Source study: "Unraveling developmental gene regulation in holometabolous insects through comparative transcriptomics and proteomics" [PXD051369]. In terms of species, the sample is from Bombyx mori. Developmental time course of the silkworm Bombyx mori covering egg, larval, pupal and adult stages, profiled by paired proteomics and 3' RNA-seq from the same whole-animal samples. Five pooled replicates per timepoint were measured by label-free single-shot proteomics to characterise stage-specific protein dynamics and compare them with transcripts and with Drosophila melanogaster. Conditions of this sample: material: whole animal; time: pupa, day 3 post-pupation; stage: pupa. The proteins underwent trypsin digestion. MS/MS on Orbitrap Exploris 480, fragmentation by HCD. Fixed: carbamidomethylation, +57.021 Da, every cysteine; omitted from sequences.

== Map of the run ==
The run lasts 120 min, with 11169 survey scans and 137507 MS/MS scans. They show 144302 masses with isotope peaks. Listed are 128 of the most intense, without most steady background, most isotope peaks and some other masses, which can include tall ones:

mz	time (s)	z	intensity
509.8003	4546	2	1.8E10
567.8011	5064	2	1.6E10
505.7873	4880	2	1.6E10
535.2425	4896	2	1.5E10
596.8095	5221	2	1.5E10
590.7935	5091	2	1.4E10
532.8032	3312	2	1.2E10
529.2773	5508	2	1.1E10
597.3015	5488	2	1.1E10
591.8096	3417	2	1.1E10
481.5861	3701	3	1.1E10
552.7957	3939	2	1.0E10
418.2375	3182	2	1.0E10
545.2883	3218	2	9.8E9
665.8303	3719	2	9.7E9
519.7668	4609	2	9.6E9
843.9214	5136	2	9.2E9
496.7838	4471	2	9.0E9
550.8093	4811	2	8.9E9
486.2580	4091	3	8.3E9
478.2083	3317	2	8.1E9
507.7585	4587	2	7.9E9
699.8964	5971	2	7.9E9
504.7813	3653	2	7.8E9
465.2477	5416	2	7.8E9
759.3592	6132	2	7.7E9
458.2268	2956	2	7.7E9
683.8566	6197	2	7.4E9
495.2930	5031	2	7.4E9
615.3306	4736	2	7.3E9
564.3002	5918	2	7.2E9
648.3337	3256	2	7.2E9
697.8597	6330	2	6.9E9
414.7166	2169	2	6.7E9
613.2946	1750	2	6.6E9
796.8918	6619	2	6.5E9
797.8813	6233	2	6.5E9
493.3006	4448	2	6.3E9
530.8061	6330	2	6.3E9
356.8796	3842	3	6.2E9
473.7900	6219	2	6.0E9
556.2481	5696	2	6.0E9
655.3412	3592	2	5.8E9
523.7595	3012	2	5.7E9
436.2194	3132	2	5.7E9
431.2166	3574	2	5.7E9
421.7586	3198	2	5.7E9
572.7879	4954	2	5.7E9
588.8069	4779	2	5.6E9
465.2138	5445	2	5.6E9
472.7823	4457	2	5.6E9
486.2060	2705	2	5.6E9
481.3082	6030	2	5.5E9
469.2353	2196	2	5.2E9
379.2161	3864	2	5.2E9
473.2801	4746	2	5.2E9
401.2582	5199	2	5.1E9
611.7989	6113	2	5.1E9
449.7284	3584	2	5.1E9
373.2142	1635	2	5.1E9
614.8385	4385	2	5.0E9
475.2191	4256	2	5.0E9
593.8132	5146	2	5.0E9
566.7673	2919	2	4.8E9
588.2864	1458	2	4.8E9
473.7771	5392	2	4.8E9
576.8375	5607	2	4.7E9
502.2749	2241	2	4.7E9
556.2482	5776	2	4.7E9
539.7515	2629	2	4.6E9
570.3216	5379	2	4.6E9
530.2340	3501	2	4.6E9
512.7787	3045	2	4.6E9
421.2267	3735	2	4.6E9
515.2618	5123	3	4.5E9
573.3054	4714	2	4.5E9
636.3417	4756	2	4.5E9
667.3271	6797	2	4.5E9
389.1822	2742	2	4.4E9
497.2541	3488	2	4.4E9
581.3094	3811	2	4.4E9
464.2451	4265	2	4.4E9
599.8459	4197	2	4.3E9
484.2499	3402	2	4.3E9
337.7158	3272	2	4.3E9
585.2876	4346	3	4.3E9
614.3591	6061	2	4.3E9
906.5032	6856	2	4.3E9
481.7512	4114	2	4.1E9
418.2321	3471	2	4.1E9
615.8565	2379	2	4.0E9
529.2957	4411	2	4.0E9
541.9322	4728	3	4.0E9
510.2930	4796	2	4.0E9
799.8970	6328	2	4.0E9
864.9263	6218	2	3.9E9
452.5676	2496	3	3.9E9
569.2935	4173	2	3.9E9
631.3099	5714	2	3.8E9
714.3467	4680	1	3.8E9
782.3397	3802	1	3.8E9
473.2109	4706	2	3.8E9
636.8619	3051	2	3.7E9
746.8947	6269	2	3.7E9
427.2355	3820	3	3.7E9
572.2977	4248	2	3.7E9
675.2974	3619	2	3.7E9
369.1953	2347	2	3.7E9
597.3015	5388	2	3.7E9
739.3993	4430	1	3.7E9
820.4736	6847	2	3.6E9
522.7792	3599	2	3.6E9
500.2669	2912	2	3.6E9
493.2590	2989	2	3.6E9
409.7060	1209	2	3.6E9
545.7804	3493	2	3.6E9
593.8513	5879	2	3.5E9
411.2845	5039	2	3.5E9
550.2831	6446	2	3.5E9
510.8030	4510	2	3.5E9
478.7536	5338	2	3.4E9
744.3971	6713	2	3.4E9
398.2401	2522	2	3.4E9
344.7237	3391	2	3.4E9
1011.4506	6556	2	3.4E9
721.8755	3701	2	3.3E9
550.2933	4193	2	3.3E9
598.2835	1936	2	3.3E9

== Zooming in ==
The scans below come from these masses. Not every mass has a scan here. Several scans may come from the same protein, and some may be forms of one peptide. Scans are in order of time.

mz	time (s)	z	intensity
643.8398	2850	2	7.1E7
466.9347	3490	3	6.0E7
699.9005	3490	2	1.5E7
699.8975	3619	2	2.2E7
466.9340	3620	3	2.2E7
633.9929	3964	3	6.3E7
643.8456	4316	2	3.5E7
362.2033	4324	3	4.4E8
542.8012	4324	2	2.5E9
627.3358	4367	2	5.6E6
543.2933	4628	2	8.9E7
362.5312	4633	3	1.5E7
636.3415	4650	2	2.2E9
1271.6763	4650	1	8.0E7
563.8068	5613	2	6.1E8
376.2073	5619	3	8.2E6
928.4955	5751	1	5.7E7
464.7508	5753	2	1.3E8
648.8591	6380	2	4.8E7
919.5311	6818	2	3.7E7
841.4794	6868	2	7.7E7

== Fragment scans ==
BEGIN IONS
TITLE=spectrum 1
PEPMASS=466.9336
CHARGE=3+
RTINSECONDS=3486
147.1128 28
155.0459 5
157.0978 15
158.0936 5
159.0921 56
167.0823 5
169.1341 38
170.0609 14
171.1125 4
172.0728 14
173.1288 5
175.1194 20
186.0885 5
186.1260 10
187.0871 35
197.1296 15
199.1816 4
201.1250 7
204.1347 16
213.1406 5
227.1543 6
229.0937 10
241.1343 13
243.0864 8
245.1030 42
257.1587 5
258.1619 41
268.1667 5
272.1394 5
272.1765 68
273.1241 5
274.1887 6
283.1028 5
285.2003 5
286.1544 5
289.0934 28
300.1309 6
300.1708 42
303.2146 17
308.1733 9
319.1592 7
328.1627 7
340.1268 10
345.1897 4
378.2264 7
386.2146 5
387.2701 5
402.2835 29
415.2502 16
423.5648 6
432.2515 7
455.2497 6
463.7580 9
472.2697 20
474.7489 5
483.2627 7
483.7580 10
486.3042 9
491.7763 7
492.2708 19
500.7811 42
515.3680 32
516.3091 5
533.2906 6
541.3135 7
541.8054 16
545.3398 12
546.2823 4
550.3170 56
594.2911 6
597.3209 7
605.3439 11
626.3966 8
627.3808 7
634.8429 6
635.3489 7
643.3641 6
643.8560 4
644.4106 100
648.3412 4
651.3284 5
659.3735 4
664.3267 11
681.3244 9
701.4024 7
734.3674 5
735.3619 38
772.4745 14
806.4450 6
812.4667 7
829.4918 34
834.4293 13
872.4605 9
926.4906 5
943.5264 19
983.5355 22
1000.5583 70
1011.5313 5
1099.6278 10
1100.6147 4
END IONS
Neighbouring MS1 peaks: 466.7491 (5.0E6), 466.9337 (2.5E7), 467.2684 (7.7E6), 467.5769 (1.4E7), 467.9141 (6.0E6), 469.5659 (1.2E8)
Fragment annotation: {"644.4106": "y(5)", "1000.5583": "y(9)", "272.1765": "a(2)", "159.0921": "immonium W", "550.3170": "y(10)++", "300.1708": "b(2)", "500.7811": "y(9)++", "258.1619": "WV-CO internal", "829.4918": "y(7)", "515.3680": "y(4)", "402.2835": "y(3)", "147.1128": "y(1)", "983.5355": "y(9)-NH3", "472.2697": "y(8)++", "492.2708": "y(9)-NH3++", "943.5264": "y(8)", "303.2146": "y(2)", "541.8054": "y(10)-NH3++", "415.2502": "y(7)++", "157.0978": "VG internal", "772.4745": "y(6)", "172.0728": "GN internal", "229.0937": "GNG internal", "1099.6278": "y(10)", "463.7580": "y(8)-NH3++", "626.3966": "y(5)-H2O", "491.7763": "y(9)-H2O++", "541.3135": "y(10)-H2O++", "378.2264": "y(6)-NH3++", "627.3808": "y(5)-NH3", "635.3489": "y(11)-NH3++ isotope", "812.4667": "y(7)-NH3", "328.1627": "VGNG internal", "300.1309": "NGQ internal", "643.3641": "y(11)++", "634.8429": "y(11)-NH3++", "286.1544": "WV internal", "158.0936": "GQ-CO internal", "186.0885": "GQ internal"}
Hits:
1) LWVGNGQEIVRK | almost certain, 99%
From: Low molecular mass lipoprotein PBMHPC-23 (P09338)

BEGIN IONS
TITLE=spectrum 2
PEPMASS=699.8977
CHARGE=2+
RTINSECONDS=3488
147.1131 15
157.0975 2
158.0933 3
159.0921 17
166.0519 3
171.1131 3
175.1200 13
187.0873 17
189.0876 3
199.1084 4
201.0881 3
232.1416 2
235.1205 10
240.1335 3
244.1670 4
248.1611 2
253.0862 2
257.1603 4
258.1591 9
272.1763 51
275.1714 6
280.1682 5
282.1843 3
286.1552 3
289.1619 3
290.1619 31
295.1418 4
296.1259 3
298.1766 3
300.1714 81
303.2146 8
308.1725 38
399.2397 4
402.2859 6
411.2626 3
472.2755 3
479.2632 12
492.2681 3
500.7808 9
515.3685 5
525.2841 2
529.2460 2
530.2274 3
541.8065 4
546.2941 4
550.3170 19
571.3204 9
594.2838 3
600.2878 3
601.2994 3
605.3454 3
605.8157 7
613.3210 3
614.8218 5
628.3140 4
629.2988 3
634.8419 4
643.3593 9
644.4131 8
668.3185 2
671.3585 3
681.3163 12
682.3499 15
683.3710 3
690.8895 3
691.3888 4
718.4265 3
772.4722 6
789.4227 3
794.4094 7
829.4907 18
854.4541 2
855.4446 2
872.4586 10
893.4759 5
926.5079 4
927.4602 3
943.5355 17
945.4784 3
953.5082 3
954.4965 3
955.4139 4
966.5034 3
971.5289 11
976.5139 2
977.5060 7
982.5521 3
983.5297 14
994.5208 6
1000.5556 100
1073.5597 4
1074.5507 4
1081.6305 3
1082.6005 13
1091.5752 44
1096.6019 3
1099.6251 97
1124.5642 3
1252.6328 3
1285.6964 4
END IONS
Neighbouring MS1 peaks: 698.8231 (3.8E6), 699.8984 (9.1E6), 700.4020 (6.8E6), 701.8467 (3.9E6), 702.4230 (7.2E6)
Same neutral mass as scan 1, in a different charge state and at about the same time. The peaks in common include that scan's y(7), y(8), y(8)++, y(9), y(9)++, y(10), y(10)++ and y(11)++.
Fragment annotation: {"1000.5556": "y(9)", "1099.6251": "y(10)", "300.1714": "b(2)", "272.1763": "a(2)", "550.3170": "y(10)++", "829.4907": "y(7)", "159.0921": "immonium W", "943.5355": "y(8)", "147.1131": "y(1)", "983.5297": "y(9)-NH3", "1082.6005": "y(10)-NH3", "258.1591": "WV-CO internal", "500.7808": "y(9)++", "643.3593": "y(11)++", "644.4131": "y(5)", "303.2146": "y(2)", "402.2859": "y(3)", "772.4722": "y(6)", "515.3685": "y(4)", "634.8419": "y(11)-NH3++", "691.3888": "p-NH3++", "541.8065": "y(10)-NH3++", "399.2397": "b(3)", "1285.6964": "y(11)", "926.5079": "y(8)-NH3", "982.5521": "y(9)-H2O", "690.8895": "p-H2O++", "286.1552": "WV internal", "472.2755": "y(8)++", "492.2681": "y(9)-NH3++", "157.0975": "VG internal"}
Hits:
1) LWVGNGQEIVRK | almost certain, 99%
From: Low molecular mass lipoprotein PBMHPC-23 (P09338)
Looks chimeric with: GIHPTVISDGFQK, charge 2, m/z 699.87; its peaks: b(2) 171.1131, y(2) 275.1714, b(3) 308.1725, y(4) 479.2632, b(6) 605.3454, b(7) 718.4265, y(7) 794.4094, y(8) 893.4759, b(10) 977.5060, y(9) 994.5208, y(10) 1091.5752, b(12) 1252.6328

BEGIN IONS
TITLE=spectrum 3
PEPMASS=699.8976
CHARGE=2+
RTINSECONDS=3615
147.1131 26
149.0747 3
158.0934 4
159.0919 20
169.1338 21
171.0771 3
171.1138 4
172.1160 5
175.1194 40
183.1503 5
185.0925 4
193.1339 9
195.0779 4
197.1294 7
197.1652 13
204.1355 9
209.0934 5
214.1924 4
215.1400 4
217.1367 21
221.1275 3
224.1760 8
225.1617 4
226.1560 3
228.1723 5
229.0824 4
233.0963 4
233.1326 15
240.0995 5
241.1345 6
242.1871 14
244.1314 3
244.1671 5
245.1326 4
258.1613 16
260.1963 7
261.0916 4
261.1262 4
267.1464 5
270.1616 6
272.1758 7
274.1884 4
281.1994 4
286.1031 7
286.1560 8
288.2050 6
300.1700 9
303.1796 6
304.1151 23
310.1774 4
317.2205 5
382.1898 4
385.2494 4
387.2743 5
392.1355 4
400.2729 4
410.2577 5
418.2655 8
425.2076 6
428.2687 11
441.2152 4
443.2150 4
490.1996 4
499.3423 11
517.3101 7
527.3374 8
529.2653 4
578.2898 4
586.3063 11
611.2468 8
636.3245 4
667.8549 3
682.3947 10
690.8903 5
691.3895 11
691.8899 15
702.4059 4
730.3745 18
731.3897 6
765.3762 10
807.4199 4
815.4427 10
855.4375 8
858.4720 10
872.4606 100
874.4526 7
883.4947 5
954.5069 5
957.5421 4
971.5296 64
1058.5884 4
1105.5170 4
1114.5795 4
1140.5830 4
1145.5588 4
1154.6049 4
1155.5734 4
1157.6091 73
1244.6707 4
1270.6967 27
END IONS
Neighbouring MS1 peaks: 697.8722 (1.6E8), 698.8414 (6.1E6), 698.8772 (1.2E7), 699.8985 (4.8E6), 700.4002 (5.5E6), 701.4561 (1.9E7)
Fragment annotation: {"872.4606": "y(8)", "1157.6091": "y(10)", "971.5296": "y(9)", "175.1194": "y(1)", "1270.6967": "y(11)", "159.0919": "immonium W", "258.1613": "WV-CO internal", "691.8899": "p-NH3++ isotope", "242.1871": "b(2)", "428.2687": "b(3)", "499.3423": "a(4)", "691.3895": "p-NH3++", "815.4427": "y(7)", "300.1700": "LW internal", "224.1760": "b(2)-H2O", "527.3374": "b(4)", "855.4375": "y(8)-NH3", "286.1560": "WV internal", "272.1758": "LW-CO internal", "410.2577": "b(3)-H2O", "690.8903": "p-H2O++", "954.5069": "y(9)-NH3", "387.2743": "y(3)", "214.1924": "a(2)", "274.1884": "y(2)", "158.0934": "y(1)-NH3", "1140.5830": "y(10)-NH3", "400.2729": "a(3)", "225.1617": "b(2)-NH3"}
Hits:
1) KLWVGNGQEIVR | almost certain, 99%
From: Low molecular mass lipoprotein PBMHPC-23 (P09338)

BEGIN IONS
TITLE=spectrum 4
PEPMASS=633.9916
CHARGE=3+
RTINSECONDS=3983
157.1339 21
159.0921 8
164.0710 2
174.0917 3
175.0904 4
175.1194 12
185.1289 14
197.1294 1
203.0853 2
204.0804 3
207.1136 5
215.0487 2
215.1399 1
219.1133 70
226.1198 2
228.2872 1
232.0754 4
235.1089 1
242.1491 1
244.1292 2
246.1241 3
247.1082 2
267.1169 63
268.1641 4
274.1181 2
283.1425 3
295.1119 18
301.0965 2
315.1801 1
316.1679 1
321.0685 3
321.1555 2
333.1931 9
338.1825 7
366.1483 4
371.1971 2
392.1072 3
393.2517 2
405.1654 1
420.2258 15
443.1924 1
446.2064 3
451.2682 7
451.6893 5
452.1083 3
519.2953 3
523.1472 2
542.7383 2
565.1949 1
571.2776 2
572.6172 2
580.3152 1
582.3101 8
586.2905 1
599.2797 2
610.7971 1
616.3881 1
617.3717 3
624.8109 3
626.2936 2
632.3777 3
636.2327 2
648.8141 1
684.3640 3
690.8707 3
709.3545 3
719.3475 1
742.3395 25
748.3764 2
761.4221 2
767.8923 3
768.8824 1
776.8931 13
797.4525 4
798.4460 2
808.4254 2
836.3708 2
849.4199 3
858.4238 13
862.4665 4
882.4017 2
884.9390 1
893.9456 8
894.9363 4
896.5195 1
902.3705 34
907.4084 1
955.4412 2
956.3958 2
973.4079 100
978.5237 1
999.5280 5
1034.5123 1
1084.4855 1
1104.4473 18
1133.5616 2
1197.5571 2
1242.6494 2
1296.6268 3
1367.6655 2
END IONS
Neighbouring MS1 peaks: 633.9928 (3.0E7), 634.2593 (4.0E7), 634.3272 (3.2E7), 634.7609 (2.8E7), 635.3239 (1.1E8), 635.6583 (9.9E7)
Fragment annotation: {"157.1339": "a(2)", "420.2258": "y(3)", "185.1289": "b(2)", "776.8931": "y(14)++", "858.4238": "y(15)++", "333.1931": "y(2)", "893.9456": "y(16)++", "159.0921": "immonium W", "999.5280": "y(8)", "862.4665": "y(7)", "690.8707": "y(12)-H2O++", "519.2953": "y(4)", "849.4199": "y(15)-H2O++", "767.8923": "y(14)-H2O++", "632.3777": "y(5)", "761.4221": "y(6)", "572.6172": "y(15)+++", "1242.6494": "y(10)", "748.3764": "y(13)++", "884.9390": "y(16)-H2O++", "316.1679": "y(2)-NH3", "315.1801": "y(2)-H2O"}
Hits:
1) IAYGD(-h2o)GVDKHTELVSWK | about even, 40%
2) IAYGDGVD(-h2o)KHTELVSWK | less likely, 35%
The fragments leave the site open.
From: Low molecular mass lipoprotein PBMHPC-23 (P09338), if the peptide is right

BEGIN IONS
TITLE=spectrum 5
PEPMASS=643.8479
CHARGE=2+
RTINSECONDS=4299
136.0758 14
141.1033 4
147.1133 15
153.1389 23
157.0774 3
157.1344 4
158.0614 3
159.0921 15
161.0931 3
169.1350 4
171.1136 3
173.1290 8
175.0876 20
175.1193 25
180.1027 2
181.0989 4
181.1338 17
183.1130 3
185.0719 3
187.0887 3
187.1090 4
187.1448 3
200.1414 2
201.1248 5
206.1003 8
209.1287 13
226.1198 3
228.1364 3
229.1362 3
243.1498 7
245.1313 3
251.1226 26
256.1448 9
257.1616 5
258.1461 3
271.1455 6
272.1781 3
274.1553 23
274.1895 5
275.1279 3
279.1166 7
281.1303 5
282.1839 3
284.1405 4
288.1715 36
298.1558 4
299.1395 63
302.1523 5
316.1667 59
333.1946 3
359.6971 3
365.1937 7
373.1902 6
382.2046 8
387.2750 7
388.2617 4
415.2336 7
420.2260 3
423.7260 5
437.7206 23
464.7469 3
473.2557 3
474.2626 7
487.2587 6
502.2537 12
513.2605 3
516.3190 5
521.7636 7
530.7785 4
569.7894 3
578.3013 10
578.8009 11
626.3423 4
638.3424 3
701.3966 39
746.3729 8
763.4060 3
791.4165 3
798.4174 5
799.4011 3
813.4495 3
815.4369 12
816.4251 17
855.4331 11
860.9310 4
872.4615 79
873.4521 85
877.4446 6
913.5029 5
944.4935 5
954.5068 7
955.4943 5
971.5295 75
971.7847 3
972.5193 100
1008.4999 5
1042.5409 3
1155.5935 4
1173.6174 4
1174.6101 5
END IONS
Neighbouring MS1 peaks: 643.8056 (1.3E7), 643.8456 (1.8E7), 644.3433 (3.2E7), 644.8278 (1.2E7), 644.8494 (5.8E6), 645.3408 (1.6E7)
Compared with scan 3, the neutral mass is about 112.10 Da lighter. The peaks in common include that scan's y(1), y(2), y(3), y(7), y(8) and y(9). Shifted by that mass: that scan's b(3) to 316.1667 (b(2) here), b(4) to 415.2336 (b(3) here).
Fragment annotation: {"872.4615": "y(8)", "971.5295": "y(9)", "316.1667": "b(2)", "701.3966": "y(6)", "288.1715": "a(2)", "175.1193": "y(1)", "159.0921": "immonium W", "815.4369": "y(7)", "578.8009": "y(10)-NH3++", "855.4331": "y(8)-NH3", "578.3013": "y(10)-H2O++", "387.2750": "y(3)", "415.2336": "b(3)", "954.5068": "y(9)-NH3", "274.1895": "y(2)", "257.1616": "y(2)-NH3", "516.3190": "y(4)", "798.4174": "y(7)-NH3", "298.1558": "b(2)-H2O", "1173.6174": "y(10)", "1155.5935": "y(10)-H2O"}
Hits:
1) LW(ox)VGNGQEIVR | highly likely, 90%
From: Low molecular mass lipoprotein PBMHPC-23 (P09338)

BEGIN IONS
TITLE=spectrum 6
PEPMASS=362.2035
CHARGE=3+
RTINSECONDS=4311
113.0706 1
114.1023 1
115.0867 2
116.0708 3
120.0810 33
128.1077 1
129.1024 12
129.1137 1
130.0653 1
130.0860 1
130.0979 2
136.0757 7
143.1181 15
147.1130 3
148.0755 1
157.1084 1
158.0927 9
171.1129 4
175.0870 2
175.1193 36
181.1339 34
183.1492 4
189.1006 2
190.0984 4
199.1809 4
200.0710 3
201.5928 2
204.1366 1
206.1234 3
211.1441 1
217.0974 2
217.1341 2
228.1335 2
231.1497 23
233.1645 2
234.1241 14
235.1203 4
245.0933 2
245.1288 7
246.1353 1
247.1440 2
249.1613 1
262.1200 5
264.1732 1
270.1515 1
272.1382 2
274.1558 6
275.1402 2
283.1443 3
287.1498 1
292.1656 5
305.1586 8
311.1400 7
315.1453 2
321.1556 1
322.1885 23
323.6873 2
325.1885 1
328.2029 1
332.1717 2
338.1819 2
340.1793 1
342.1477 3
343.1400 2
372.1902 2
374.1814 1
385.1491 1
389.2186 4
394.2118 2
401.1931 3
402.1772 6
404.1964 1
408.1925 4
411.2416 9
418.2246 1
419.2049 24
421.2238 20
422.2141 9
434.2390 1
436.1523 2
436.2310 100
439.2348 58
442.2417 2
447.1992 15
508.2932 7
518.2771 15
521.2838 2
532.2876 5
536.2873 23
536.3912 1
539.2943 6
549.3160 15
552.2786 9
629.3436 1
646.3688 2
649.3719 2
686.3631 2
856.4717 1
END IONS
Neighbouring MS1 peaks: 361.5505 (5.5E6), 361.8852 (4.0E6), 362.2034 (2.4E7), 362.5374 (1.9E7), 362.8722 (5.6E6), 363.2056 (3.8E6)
Fragment annotation: {"436.2310": "y(3)", "439.2348": "b(3)", "175.1193": "y(1)", "120.0810": "immonium F", "419.2049": "y(3)-NH3", "536.2873": "b(4)", "322.1885": "y(2)", "421.2238": "b(3)-H2O", "549.3160": "y(4)", "518.2771": "b(4)-H2O", "234.1241": "NF-CO internal", "411.2416": "a(3)", "158.0927": "y(1)-NH3", "305.1586": "y(2)-NH3", "136.0757": "immonium Y", "245.1288": "FP internal", "508.2932": "a(4)", "311.1400": "YF internal", "274.1558": "b(2)-H2O", "532.2876": "y(4)-NH3", "262.1200": "NF internal", "292.1656": "b(2)", "408.1925": "YFP internal", "183.1492": "PL-CO internal", "283.1443": "YF-CO internal", "323.6873": "y(5)++", "217.1341": "FP-CO internal", "275.1402": "b(2)-NH3", "646.3688": "y(5)", "649.3719": "b(5)", "228.1335": "LN internal", "264.1732": "a(2)", "325.1885": "b(5)++", "629.3436": "y(5)-NH3", "211.1441": "PL internal", "157.1084": "y(1)-H2O", "129.1137": "immonium R"}
Hits:
1) KYFPLNFR | almost certain, 99%
From: Low molecular mass lipoprotein PBMHPC-23 (P09338)

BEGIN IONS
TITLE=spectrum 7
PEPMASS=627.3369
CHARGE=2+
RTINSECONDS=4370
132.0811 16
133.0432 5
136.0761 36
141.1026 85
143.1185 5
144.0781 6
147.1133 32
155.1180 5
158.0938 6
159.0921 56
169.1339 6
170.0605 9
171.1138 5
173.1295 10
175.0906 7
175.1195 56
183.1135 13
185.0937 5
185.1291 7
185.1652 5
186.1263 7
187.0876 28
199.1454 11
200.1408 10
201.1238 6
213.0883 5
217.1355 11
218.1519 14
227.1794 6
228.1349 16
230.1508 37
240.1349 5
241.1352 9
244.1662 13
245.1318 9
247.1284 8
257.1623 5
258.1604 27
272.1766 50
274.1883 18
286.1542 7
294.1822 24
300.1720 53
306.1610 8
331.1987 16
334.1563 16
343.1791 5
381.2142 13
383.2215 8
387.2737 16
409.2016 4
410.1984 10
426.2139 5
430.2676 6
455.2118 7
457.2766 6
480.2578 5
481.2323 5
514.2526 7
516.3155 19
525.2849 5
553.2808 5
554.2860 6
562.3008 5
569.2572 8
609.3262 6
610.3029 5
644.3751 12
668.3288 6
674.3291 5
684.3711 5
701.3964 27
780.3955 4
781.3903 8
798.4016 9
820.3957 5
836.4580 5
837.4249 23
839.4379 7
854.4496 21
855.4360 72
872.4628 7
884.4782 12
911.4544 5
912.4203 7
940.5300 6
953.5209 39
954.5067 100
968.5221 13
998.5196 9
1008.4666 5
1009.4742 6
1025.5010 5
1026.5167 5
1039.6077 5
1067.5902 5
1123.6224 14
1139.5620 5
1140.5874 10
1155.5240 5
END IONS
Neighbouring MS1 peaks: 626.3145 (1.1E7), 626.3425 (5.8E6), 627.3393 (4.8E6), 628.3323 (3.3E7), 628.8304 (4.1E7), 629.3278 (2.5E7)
Relative to scan 5, the neutral mass is about 33.02 Da lighter. The peaks in common include scan 5's y(1), y(2), y(3), y(4) and y(6). Moved by the same mass: that scan's y(10) to 1140.5874.
Fragment annotation: {"954.5067": "y(9)", "855.4360": "y(8)", "159.0921": "immonium W", "175.1195": "y(1)", "300.1720": "b(2)", "272.1766": "a(2)", "701.3964": "y(6)", "837.4249": "y(8)-H2O", "516.3155": "y(4)", "274.1883": "y(2)", "387.2737": "y(3)", "644.3751": "y(5)", "1140.5874": "y(10)", "781.3903": "y(7)-NH3", "158.0938": "y(1)-NH3", "610.3029": "b(6)", "553.2808": "b(5)", "343.1791": "WVG internal", "257.1623": "y(2)-NH3", "525.2849": "a(5)", "684.3711": "y(6)-NH3", "780.3955": "y(7)-H2O"}
Hits:
1) LWVGN(-nh3)GQEIVR | more likely than not, 75%
From: Low molecular mass lipoprotein PBMHPC-23 (P09338), if the peptide is right

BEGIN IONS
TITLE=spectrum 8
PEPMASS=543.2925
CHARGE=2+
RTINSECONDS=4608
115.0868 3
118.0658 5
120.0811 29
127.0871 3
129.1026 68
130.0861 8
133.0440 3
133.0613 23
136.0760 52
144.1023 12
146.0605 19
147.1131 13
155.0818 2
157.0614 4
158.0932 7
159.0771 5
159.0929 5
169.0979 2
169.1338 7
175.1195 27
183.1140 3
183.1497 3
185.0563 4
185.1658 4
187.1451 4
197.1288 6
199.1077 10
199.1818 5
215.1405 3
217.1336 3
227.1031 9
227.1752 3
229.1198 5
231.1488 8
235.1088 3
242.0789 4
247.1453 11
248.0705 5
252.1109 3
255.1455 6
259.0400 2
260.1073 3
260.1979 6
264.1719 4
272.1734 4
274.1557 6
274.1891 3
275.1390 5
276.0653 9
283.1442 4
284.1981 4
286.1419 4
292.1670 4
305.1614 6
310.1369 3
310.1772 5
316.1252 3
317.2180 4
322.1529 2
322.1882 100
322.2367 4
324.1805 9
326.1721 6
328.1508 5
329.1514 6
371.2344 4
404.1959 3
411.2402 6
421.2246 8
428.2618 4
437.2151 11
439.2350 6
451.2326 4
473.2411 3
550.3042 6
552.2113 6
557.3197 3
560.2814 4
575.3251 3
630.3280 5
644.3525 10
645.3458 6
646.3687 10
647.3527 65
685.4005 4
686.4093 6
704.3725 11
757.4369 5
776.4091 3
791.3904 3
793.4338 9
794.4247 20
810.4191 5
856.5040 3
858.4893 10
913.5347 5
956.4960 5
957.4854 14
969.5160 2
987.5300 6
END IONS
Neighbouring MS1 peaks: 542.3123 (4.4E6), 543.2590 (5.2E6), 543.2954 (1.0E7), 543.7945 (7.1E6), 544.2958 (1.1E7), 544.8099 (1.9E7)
Against scan 6, the neutral mass is about 0.98 Da heavier. The peaks in common include scan 6's b(2), b(3), y(1) and y(2). Moved by the same mass, divided by the ion's charge: scan 6's y(3) to 437.2151, y(4) to 550.3042, y(5) to 647.3527, y(5)++ to 324.1805.
Fragment annotation: {"322.1882": "y(2)", "647.3527": "y(5)", "136.0760": "immonium Y", "120.0811": "immonium F", "175.1195": "y(1)", "794.4247": "y(6)", "957.4854": "y(7)", "437.2151": "y(3)", "324.1805": "y(5)++", "421.2246": "b(3)-H2O", "158.0932": "y(1)-NH3", "326.1721": "PLN(deam) internal", "305.1614": "y(2)-NH3", "439.2350": "b(3)", "550.3042": "y(4)", "411.2402": "a(3)", "274.1557": "b(2)-H2O", "630.3280": "y(5)-NH3", "229.1198": "LN(deam) internal", "275.1390": "b(2)-NH3", "292.1670": "b(2)", "264.1719": "a(2)", "473.2411": "FPLN(deam) internal"}
Hits:
1) KYFPLN(deam)FR | almost certain, 99%
From: Low molecular mass lipoprotein PBMHPC-23 (P09338)

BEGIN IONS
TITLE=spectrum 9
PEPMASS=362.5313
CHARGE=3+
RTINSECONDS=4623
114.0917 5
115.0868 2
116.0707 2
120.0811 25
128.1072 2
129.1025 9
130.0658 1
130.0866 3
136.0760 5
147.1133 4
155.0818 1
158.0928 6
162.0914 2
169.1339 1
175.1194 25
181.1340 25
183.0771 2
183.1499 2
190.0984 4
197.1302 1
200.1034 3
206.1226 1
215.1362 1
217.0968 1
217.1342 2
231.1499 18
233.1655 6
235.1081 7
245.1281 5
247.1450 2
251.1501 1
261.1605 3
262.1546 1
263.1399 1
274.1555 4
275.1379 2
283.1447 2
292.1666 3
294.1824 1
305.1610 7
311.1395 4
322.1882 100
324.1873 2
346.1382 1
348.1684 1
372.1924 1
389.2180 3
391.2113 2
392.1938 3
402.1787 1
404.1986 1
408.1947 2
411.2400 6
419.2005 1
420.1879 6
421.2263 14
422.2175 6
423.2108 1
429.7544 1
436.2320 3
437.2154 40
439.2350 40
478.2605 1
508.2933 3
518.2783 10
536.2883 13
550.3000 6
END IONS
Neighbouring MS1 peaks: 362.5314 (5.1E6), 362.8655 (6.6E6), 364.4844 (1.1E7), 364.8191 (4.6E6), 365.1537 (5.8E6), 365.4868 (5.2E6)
The same neutral mass as scan 8, in a different charge state and at about the same time. The peaks in common include that scan's b(2), b(3), y(1), y(2), y(3) and y(4).
Fragment annotation: {"322.1882": "y(2)", "439.2350": "b(3)", "437.2154": "y(3)", "175.1194": "y(1)", "120.0811": "immonium F", "421.2263": "b(3)-H2O", "536.2883": "b(4)", "518.2783": "b(4)-H2O", "305.1610": "y(2)-NH3", "420.1879": "y(3)-NH3", "550.3000": "y(4)", "158.0928": "y(1)-NH3", "411.2400": "a(3)", "245.1281": "FP internal", "136.0760": "immonium Y", "274.1555": "b(2)-H2O", "311.1395": "YF internal", "508.2933": "a(4)", "292.1666": "b(2)", "283.1447": "YF-CO internal", "217.1342": "FP-CO internal", "275.1379": "b(2)-NH3", "408.1947": "YFP internal"}
Hits:
1) KYFPLN(deam)FR | almost certain, 99%
From: Low molecular mass lipoprotein PBMHPC-23 (P09338)

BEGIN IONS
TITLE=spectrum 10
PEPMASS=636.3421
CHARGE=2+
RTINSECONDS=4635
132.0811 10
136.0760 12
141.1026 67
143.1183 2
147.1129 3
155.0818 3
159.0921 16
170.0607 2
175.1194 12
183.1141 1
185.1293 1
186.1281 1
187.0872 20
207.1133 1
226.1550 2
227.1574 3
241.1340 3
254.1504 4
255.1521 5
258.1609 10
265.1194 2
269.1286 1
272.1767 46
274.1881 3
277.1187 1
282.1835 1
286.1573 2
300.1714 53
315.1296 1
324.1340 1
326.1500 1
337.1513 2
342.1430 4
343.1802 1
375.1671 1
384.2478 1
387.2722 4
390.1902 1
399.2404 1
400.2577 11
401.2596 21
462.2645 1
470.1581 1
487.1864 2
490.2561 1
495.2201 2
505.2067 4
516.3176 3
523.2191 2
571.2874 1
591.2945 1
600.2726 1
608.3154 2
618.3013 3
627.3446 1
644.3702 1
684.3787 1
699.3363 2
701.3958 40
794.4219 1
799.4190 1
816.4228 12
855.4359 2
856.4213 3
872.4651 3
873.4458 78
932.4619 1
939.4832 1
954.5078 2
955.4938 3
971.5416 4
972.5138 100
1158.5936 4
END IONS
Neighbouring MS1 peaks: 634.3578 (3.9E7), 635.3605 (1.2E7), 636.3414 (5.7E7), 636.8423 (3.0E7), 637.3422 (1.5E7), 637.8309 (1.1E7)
Compared with scan 5, the neutral mass is about 15.01 Da lighter. Recurring here: scan 5's y(1), y(2), y(3), y(4) and y(6). Moved by the same mass: that scan's y(10) to 1158.5936.
Fragment annotation: {"972.5138": "y(9)", "873.4458": "y(8)", "300.1714": "b(2)", "272.1767": "a(2)", "701.3958": "y(6)", "159.0921": "immonium W", "816.4228": "y(7)", "175.1194": "y(1)", "258.1609": "WV-CO internal", "387.2722": "y(3)", "1158.5936": "y(10)", "516.3176": "y(4)", "274.1881": "y(2)", "856.4213": "y(8)-NH3", "955.4938": "y(9)-NH3", "954.5078": "y(9)-H2O", "286.1573": "WV internal", "855.4359": "y(8)-H2O", "399.2404": "b(3)", "644.3702": "y(5)", "571.2874": "b(5)", "315.1296": "GQE internal", "343.1802": "WVG internal"}
Hits:
1) LWVGN(deam)GQEIVR | almost certain, 99%
From: Low molecular mass lipoprotein PBMHPC-23 (P09338)

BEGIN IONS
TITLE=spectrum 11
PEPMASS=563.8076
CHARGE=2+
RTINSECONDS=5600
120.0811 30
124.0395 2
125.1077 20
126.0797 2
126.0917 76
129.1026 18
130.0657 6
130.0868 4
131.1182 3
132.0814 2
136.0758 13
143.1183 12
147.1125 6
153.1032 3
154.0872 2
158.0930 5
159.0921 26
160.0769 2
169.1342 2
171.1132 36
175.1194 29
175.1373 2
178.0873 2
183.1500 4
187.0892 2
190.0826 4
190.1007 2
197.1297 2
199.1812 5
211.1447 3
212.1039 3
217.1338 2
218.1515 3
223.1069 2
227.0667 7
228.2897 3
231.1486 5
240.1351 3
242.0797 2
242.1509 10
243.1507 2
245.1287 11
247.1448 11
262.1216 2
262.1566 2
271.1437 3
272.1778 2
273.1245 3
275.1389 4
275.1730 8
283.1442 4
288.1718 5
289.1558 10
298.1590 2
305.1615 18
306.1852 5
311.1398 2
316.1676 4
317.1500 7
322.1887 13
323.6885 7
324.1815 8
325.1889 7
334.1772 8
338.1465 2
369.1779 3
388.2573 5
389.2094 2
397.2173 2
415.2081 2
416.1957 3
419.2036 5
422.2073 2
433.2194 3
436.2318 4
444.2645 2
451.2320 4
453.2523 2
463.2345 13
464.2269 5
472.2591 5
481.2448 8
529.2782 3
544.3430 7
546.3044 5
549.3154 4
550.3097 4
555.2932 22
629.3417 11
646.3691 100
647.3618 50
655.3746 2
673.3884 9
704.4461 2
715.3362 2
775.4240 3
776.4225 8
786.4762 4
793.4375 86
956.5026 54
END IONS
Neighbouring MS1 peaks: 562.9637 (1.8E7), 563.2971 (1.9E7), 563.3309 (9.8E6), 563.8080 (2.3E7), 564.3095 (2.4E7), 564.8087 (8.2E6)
Relative to scan 6, the neutral mass is about 42.01 Da heavier. Shared peaks include scan 6's y(1), y(2), y(3), y(4), y(5) and y(5)++. Moved by the same mass: that scan's b(2) to 334.1772, b(3) to 481.2448.
Fragment annotation: {"646.3691": "y(5)", "793.4375": "y(6)", "956.5026": "y(7)", "171.1132": "b(1)", "120.0811": "immonium F", "175.1194": "y(1)", "555.2932": "p-NH3++", "305.1615": "y(2)-NH3", "463.2345": "b(3)-H2O", "322.1887": "y(2)", "136.0758": "immonium Y", "143.1183": "a(1)", "629.3417": "y(5)-NH3", "245.1287": "FP internal", "334.1772": "b(2)", "481.2448": "b(3)", "323.6885": "y(5)++", "325.1889": "PLN internal", "317.1500": "b(2)-NH3", "158.0930": "y(1)-NH3", "306.1852": "a(2)", "419.2036": "y(3)-NH3", "472.2591": "FPLN internal", "549.3154": "y(4)", "316.1676": "b(2)-H2O", "283.1442": "YF-CO internal", "436.2318": "y(3)", "183.1500": "PL-CO internal", "211.1447": "PL internal", "311.1398": "YF internal", "217.1338": "FP-CO internal", "453.2523": "a(3)", "262.1216": "NF internal"}
Hits:
1) (ac)-KYFPLNFR | highly likely, 90%
From: Low molecular mass lipoprotein PBMHPC-23 (P09338)

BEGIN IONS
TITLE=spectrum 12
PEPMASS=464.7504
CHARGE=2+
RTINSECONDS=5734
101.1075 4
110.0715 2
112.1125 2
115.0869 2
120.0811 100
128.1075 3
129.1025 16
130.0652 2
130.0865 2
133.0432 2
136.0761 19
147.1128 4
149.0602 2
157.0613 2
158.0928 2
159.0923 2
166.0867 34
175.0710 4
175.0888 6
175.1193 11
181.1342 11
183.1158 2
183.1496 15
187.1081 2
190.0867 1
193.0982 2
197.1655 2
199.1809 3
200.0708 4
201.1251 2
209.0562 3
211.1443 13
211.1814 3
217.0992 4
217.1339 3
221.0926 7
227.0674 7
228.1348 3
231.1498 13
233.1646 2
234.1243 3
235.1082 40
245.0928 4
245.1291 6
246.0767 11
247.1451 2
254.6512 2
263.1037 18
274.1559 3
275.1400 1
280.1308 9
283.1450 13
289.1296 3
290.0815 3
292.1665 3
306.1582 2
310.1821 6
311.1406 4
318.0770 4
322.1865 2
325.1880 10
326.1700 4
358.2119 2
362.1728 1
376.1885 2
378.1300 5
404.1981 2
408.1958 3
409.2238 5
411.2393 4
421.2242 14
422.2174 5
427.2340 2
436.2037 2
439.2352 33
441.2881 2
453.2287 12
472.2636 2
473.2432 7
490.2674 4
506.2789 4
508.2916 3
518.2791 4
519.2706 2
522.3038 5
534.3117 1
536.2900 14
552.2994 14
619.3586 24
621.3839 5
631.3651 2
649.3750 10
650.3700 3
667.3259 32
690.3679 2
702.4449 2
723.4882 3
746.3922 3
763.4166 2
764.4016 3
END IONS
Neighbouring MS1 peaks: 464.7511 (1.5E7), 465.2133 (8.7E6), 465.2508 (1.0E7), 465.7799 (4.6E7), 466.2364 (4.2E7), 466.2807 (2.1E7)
Compared with scan 6, this peptide measures about 156.10 Da lighter. Shared peaks include that scan's b(2), b(3), b(4), b(5) and b(5)++. Shifted by that mass: scan 6's y(2) to 166.0867 (y(1) here), y(3) to 280.1308 (y(2) here), y(5) to 490.2674 (y(4) here).
Fragment annotation: {"120.0811": "immonium F", "166.0867": "y(1)", "439.2352": "b(3)", "136.0761": "immonium Y", "263.1037": "y(2)-NH3", "183.1496": "PL-CO internal", "421.2242": "b(3)-H2O", "536.2900": "b(4)", "283.1450": "YF-CO internal", "211.1443": "PL internal", "325.1880": "b(5)++", "649.3750": "b(5)", "280.1308": "y(2)", "473.2432": "y(4)-NH3", "245.1291": "FP internal", "518.2791": "b(4)-H2O", "411.2393": "a(3)", "311.1406": "YF internal", "490.2674": "y(4)", "101.1075": "a(1)", "408.1958": "YFP internal", "292.1665": "b(2)", "274.1559": "b(2)-H2O", "508.2916": "a(4)", "228.1348": "LN internal", "746.3922": "b(6)-NH3", "217.1339": "FP-CO internal", "631.3651": "b(5)-H2O", "763.4166": "b(6)", "376.1885": "y(3)-NH3", "358.2119": "FPL internal", "275.1400": "b(2)-NH3"}
Hits:
1) KYFPLNF | highly likely, 95%
From: Low molecular mass lipoprotein PBMHPC-23 (P09338)

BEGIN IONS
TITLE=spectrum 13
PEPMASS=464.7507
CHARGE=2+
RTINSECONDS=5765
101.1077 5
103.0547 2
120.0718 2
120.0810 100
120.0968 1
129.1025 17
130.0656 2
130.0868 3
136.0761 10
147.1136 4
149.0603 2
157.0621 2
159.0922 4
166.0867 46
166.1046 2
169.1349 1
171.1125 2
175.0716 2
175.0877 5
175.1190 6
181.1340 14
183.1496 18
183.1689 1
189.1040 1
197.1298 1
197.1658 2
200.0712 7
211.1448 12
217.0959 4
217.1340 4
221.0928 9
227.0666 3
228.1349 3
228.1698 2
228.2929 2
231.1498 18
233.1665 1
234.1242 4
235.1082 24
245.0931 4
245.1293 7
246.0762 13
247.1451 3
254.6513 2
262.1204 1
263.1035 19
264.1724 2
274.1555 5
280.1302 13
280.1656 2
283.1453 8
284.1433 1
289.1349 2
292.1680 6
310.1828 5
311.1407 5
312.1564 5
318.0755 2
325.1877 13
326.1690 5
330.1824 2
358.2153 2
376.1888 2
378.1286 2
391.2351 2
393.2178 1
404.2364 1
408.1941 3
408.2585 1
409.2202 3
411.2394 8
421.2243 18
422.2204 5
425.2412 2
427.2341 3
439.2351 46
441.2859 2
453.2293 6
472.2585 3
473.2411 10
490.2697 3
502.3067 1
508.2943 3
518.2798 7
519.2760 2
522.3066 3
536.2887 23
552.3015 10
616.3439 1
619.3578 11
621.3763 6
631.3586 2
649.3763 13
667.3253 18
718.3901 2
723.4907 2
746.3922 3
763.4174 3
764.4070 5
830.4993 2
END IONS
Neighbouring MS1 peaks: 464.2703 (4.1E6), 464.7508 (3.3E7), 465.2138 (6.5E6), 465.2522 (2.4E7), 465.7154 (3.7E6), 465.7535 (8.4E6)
The same precursor as scan 12. The peaks in common include scan 12's b(3), b(4), b(5), b(5)++, b(6), y(1), y(2) and y(4).
Fragment annotation: {"120.0810": "immonium F", "166.0867": "y(1)", "439.2351": "b(3)", "536.2887": "b(4)", "263.1035": "y(2)-NH3", "421.2243": "b(3)-H2O", "183.1496": "PL-CO internal", "325.1877": "b(5)++", "649.3763": "b(5)", "280.1302": "y(2)", "211.1448": "PL internal", "136.0761": "immonium Y", "473.2411": "y(4)-NH3", "283.1453": "YF-CO internal", "411.2394": "a(3)", "518.2798": "b(4)-H2O", "245.1293": "FP internal", "292.1680": "b(2)", "621.3763": "a(5)", "101.1077": "a(1)", "311.1407": "YF internal", "274.1555": "b(2)-H2O", "217.1340": "FP-CO internal", "490.2697": "y(4)", "408.1941": "YFP internal", "472.2585": "y(4)-H2O", "746.3922": "b(6)-NH3", "508.2943": "a(4)", "228.1349": "LN internal", "763.4174": "b(6)", "631.3586": "b(5)-H2O", "376.1888": "y(3)-NH3", "264.1724": "a(2)", "358.2153": "FPL internal", "393.2178": "y(3)", "262.1204": "y(2)-H2O"}
Hits:
1) KYFPLNF | highly likely, 95%
From: Low molecular mass lipoprotein PBMHPC-23 (P09338)

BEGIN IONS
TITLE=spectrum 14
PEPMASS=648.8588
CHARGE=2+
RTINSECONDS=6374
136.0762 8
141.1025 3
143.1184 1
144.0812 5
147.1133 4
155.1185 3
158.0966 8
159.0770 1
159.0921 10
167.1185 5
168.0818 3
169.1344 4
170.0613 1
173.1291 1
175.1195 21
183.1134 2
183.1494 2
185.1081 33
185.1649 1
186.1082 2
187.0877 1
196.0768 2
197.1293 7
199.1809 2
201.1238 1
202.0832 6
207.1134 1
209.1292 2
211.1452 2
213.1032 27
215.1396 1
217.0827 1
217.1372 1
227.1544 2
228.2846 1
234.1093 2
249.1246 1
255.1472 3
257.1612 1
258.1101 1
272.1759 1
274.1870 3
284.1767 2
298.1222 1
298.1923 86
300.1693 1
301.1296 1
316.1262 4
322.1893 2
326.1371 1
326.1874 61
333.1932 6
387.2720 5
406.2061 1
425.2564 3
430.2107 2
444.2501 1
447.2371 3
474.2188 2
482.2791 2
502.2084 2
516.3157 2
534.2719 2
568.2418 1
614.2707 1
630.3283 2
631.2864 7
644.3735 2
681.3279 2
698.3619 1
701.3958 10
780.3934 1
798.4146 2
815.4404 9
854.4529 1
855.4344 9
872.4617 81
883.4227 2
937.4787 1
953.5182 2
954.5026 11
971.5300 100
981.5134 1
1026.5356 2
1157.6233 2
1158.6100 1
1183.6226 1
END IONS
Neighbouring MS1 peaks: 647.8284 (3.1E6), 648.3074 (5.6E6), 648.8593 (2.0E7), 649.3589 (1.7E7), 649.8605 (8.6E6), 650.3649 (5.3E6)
Compared with scan 5, the neutral mass is about 10.02 Da heavier. Shared peaks include scan 5's y(1), y(2), y(3), y(4), y(6), y(7), y(8) and y(9). Shifted by that mass: that scan's b(2) to 326.1874, b(3) to 425.2564.
Fragment annotation: {"971.5300": "y(9)", "298.1923": "a(2)", "872.4617": "y(8)", "326.1874": "b(2)", "175.1195": "y(1)", "954.5026": "y(9)-NH3", "159.0921": "immonium W", "701.3958": "y(6)", "855.4344": "y(8)-NH3", "815.4404": "y(7)", "387.2720": "y(3)", "274.1870": "y(2)", "425.2564": "b(3)", "516.3157": "y(4)", "953.5182": "y(9)-H2O", "644.3735": "y(5)", "798.4146": "y(7)-NH3", "482.2791": "b(4)", "257.1612": "y(2)-NH3", "854.4529": "y(8)-H2O", "258.1101": "QE internal"}
Hits:
1) (+26)-LWVGNGQEIVR | more likely than not, 70%
From: Low molecular mass lipoprotein PBMHPC-23 (P09338), if the peptide is right

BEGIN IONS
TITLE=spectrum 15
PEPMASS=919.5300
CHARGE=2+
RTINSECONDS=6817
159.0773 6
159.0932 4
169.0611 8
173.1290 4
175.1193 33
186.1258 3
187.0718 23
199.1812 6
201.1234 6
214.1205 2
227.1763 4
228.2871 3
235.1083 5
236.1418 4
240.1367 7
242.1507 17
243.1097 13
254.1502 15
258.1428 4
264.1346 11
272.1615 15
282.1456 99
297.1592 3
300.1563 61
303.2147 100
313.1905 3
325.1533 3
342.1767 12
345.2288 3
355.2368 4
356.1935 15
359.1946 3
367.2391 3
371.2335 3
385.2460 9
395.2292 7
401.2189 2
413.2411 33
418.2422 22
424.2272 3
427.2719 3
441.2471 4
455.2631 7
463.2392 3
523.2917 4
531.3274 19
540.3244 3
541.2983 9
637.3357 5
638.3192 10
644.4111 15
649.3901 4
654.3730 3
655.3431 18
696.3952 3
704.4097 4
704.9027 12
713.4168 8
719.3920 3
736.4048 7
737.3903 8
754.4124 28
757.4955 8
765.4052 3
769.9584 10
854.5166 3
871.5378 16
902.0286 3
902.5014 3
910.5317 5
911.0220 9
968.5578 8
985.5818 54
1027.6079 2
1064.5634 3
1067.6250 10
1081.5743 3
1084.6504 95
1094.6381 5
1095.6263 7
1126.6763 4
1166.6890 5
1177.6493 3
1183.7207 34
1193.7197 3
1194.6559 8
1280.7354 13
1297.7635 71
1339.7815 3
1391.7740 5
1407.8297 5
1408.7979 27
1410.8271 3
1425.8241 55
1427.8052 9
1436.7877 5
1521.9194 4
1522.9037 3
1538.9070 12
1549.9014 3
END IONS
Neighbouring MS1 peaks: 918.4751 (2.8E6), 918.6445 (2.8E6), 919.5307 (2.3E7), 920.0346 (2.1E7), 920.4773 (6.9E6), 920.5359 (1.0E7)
Fragment annotation: {"303.2147": "y(2)", "282.1456": "b(3)-H2O", "1084.6504": "y(9)", "1297.7635": "y(11)", "300.1563": "b(3)", "1425.8241": "y(12)", "985.5818": "y(8)", "1183.7207": "y(10)", "413.2411": "b(4)", "175.1193": "y(1)", "754.4124": "b(7)", "1408.7979": "y(12)-NH3", "187.0718": "b(2)", "418.2422": "y(3)", "531.3274": "y(4)", "655.3431": "b(6)", "242.1507": "IQ internal", "871.5378": "y(7)", "644.4111": "y(5)", "356.1935": "IQN internal", "272.1615": "a(3)", "243.1097": "QN internal", "1280.7354": "y(11)-NH3", "1538.9070": "y(13)", "704.9027": "y(12)-NH3++", "342.1767": "QNV internal", "769.9584": "y(13)++", "1067.6250": "y(9)-NH3", "638.3192": "b(6)-NH3", "385.2460": "a(4)", "911.0220": "p-NH3++", "541.2983": "b(5)", "757.4955": "y(6)", "968.5578": "y(8)-NH3", "737.3903": "b(7)-NH3", "1194.6559": "b(11)", "713.4168": "y(12)++", "169.0611": "b(2)-H2O", "455.2631": "IQNV internal", "395.2292": "b(4)-H2O", "736.4048": "b(7)-H2O", "201.1234": "SI internal", "159.0773": "a(2)", "199.1812": "II-CO internal", "637.3357": "b(6)-H2O", "1166.6890": "y(10)-NH3", "910.5317": "p-H2O++", "704.4097": "y(12)-H2O++", "173.1290": "SI-CO internal", "649.3901": "y(11)++", "441.2471": "QNVV internal", "227.1763": "II internal", "523.2917": "b(5)-H2O", "355.2368": "IIQ internal", "854.5166": "y(7)-NH3", "186.1258": "NV-CO internal", "1081.5743": "b(10)", "313.1905": "NVV internal", "214.1205": "NV internal", "401.2189": "y(3)-NH3"}
Hits:
1) (ac)-GSIIQNVVNNLIIDKR | about even, 55%
From: Low molecular mass lipoprotein PBMHPC-23 (P09338), if the peptide is right

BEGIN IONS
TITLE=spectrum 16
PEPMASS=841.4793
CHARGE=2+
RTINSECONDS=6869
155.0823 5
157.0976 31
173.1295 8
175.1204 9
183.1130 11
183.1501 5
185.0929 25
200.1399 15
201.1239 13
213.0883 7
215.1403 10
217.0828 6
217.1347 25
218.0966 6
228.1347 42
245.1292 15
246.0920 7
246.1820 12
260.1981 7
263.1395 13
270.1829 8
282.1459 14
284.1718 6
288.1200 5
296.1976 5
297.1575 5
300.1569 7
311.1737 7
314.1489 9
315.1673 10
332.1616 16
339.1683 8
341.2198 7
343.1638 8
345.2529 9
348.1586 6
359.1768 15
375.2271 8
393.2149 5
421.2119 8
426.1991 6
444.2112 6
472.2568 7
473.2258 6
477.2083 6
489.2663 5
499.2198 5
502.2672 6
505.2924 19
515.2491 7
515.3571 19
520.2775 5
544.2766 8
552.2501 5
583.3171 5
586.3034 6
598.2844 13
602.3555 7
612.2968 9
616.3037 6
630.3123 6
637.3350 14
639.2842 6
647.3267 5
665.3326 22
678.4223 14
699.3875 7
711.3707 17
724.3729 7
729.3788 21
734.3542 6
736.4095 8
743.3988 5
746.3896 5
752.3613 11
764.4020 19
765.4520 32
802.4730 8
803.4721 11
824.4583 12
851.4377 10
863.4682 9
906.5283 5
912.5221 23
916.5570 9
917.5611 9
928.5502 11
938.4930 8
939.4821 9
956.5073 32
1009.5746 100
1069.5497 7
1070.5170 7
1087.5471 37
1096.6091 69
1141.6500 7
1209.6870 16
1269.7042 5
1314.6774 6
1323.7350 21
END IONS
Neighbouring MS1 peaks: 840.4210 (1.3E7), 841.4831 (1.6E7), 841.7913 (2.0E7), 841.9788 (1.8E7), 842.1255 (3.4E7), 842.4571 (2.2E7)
Fragment annotation: {"637.3350": "b(6)-H2O", "282.1459": "b(3)-H2O", "928.5502": "y(8)", "375.2271": "y(3)", "736.4095": "b(7)-H2O", "1141.6500": "y(10)", "300.1569": "b(3)", "1269.7042": "y(11)"}
Hits:
1) (ac)-GSIIQNVVNNLIIDK | less likely, 35%
From: Low molecular mass lipoprotein PBMHPC-23 (P09338) (or a close relative), if the peptide is right

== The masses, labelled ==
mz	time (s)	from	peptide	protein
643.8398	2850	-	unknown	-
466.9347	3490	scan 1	LWVGNGQEIVRK	Low molecular mass lipoprotein PBMHPC-23 (P09338)
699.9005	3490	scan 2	LWVGNGQEIVRK	Low molecular mass lipoprotein PBMHPC-23 (P09338)
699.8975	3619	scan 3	KLWVGNGQEIVR	Low molecular mass lipoprotein PBMHPC-23 (P09338)
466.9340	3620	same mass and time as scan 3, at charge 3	KLWVGNGQEIVR	Low molecular mass lipoprotein PBMHPC-23 (P09338)
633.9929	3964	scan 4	IAYGD(-h2o)GVDKHTELVSWK (only a guess)	Low molecular mass lipoprotein PBMHPC-23 (P09338), if the peptide is right
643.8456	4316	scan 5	LW(ox)VGNGQEIVR	Low molecular mass lipoprotein PBMHPC-23 (P09338)
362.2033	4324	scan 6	KYFPLNFR	Low molecular mass lipoprotein PBMHPC-23 (P09338)
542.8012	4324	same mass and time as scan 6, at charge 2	KYFPLNFR	Low molecular mass lipoprotein PBMHPC-23 (P09338)
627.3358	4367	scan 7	LWVGN(-nh3)GQEIVR (uncertain)	Low molecular mass lipoprotein PBMHPC-23 (P09338), if the peptide is right
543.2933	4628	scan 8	KYFPLN(deam)FR	Low molecular mass lipoprotein PBMHPC-23 (P09338)
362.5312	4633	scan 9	KYFPLN(deam)FR	Low molecular mass lipoprotein PBMHPC-23 (P09338)
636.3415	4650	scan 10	LWVGN(deam)GQEIVR	Low molecular mass lipoprotein PBMHPC-23 (P09338)
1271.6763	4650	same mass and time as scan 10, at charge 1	LWVGN(deam)GQEIVR	Low molecular mass lipoprotein PBMHPC-23 (P09338)
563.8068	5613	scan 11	(ac)-KYFPLNFR	Low molecular mass lipoprotein PBMHPC-23 (P09338)
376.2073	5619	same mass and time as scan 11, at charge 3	(ac)-KYFPLNFR	Low molecular mass lipoprotein PBMHPC-23 (P09338)
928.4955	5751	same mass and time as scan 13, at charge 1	KYFPLNF	Low molecular mass lipoprotein PBMHPC-23 (P09338)
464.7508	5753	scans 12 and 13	KYFPLNF	Low molecular mass lipoprotein PBMHPC-23 (P09338)
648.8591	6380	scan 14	(+26)-LWVGNGQEIVR (uncertain)	Low molecular mass lipoprotein PBMHPC-23 (P09338), if the peptide is right
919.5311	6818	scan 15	(ac)-GSIIQNVVNNLIIDKR (uncertain)	Low molecular mass lipoprotein PBMHPC-23 (P09338), if the peptide is right
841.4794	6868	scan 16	(ac)-GSIIQNVVNNLIIDK (only a guess)	Low molecular mass lipoprotein PBMHPC-23 (P09338) (or a close relative), if the peptide is right

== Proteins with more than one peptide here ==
- Scans 1, 2, 3, 5, 6, 8, 9, 10, 11, 12 and 13: 5 peptides of Low molecular mass lipoprotein PBMHPC-23 (P09338). These scans cover residues 86-105 of its 264 residues. Scans 4, 7, 14, 15 and 16 may belong here too.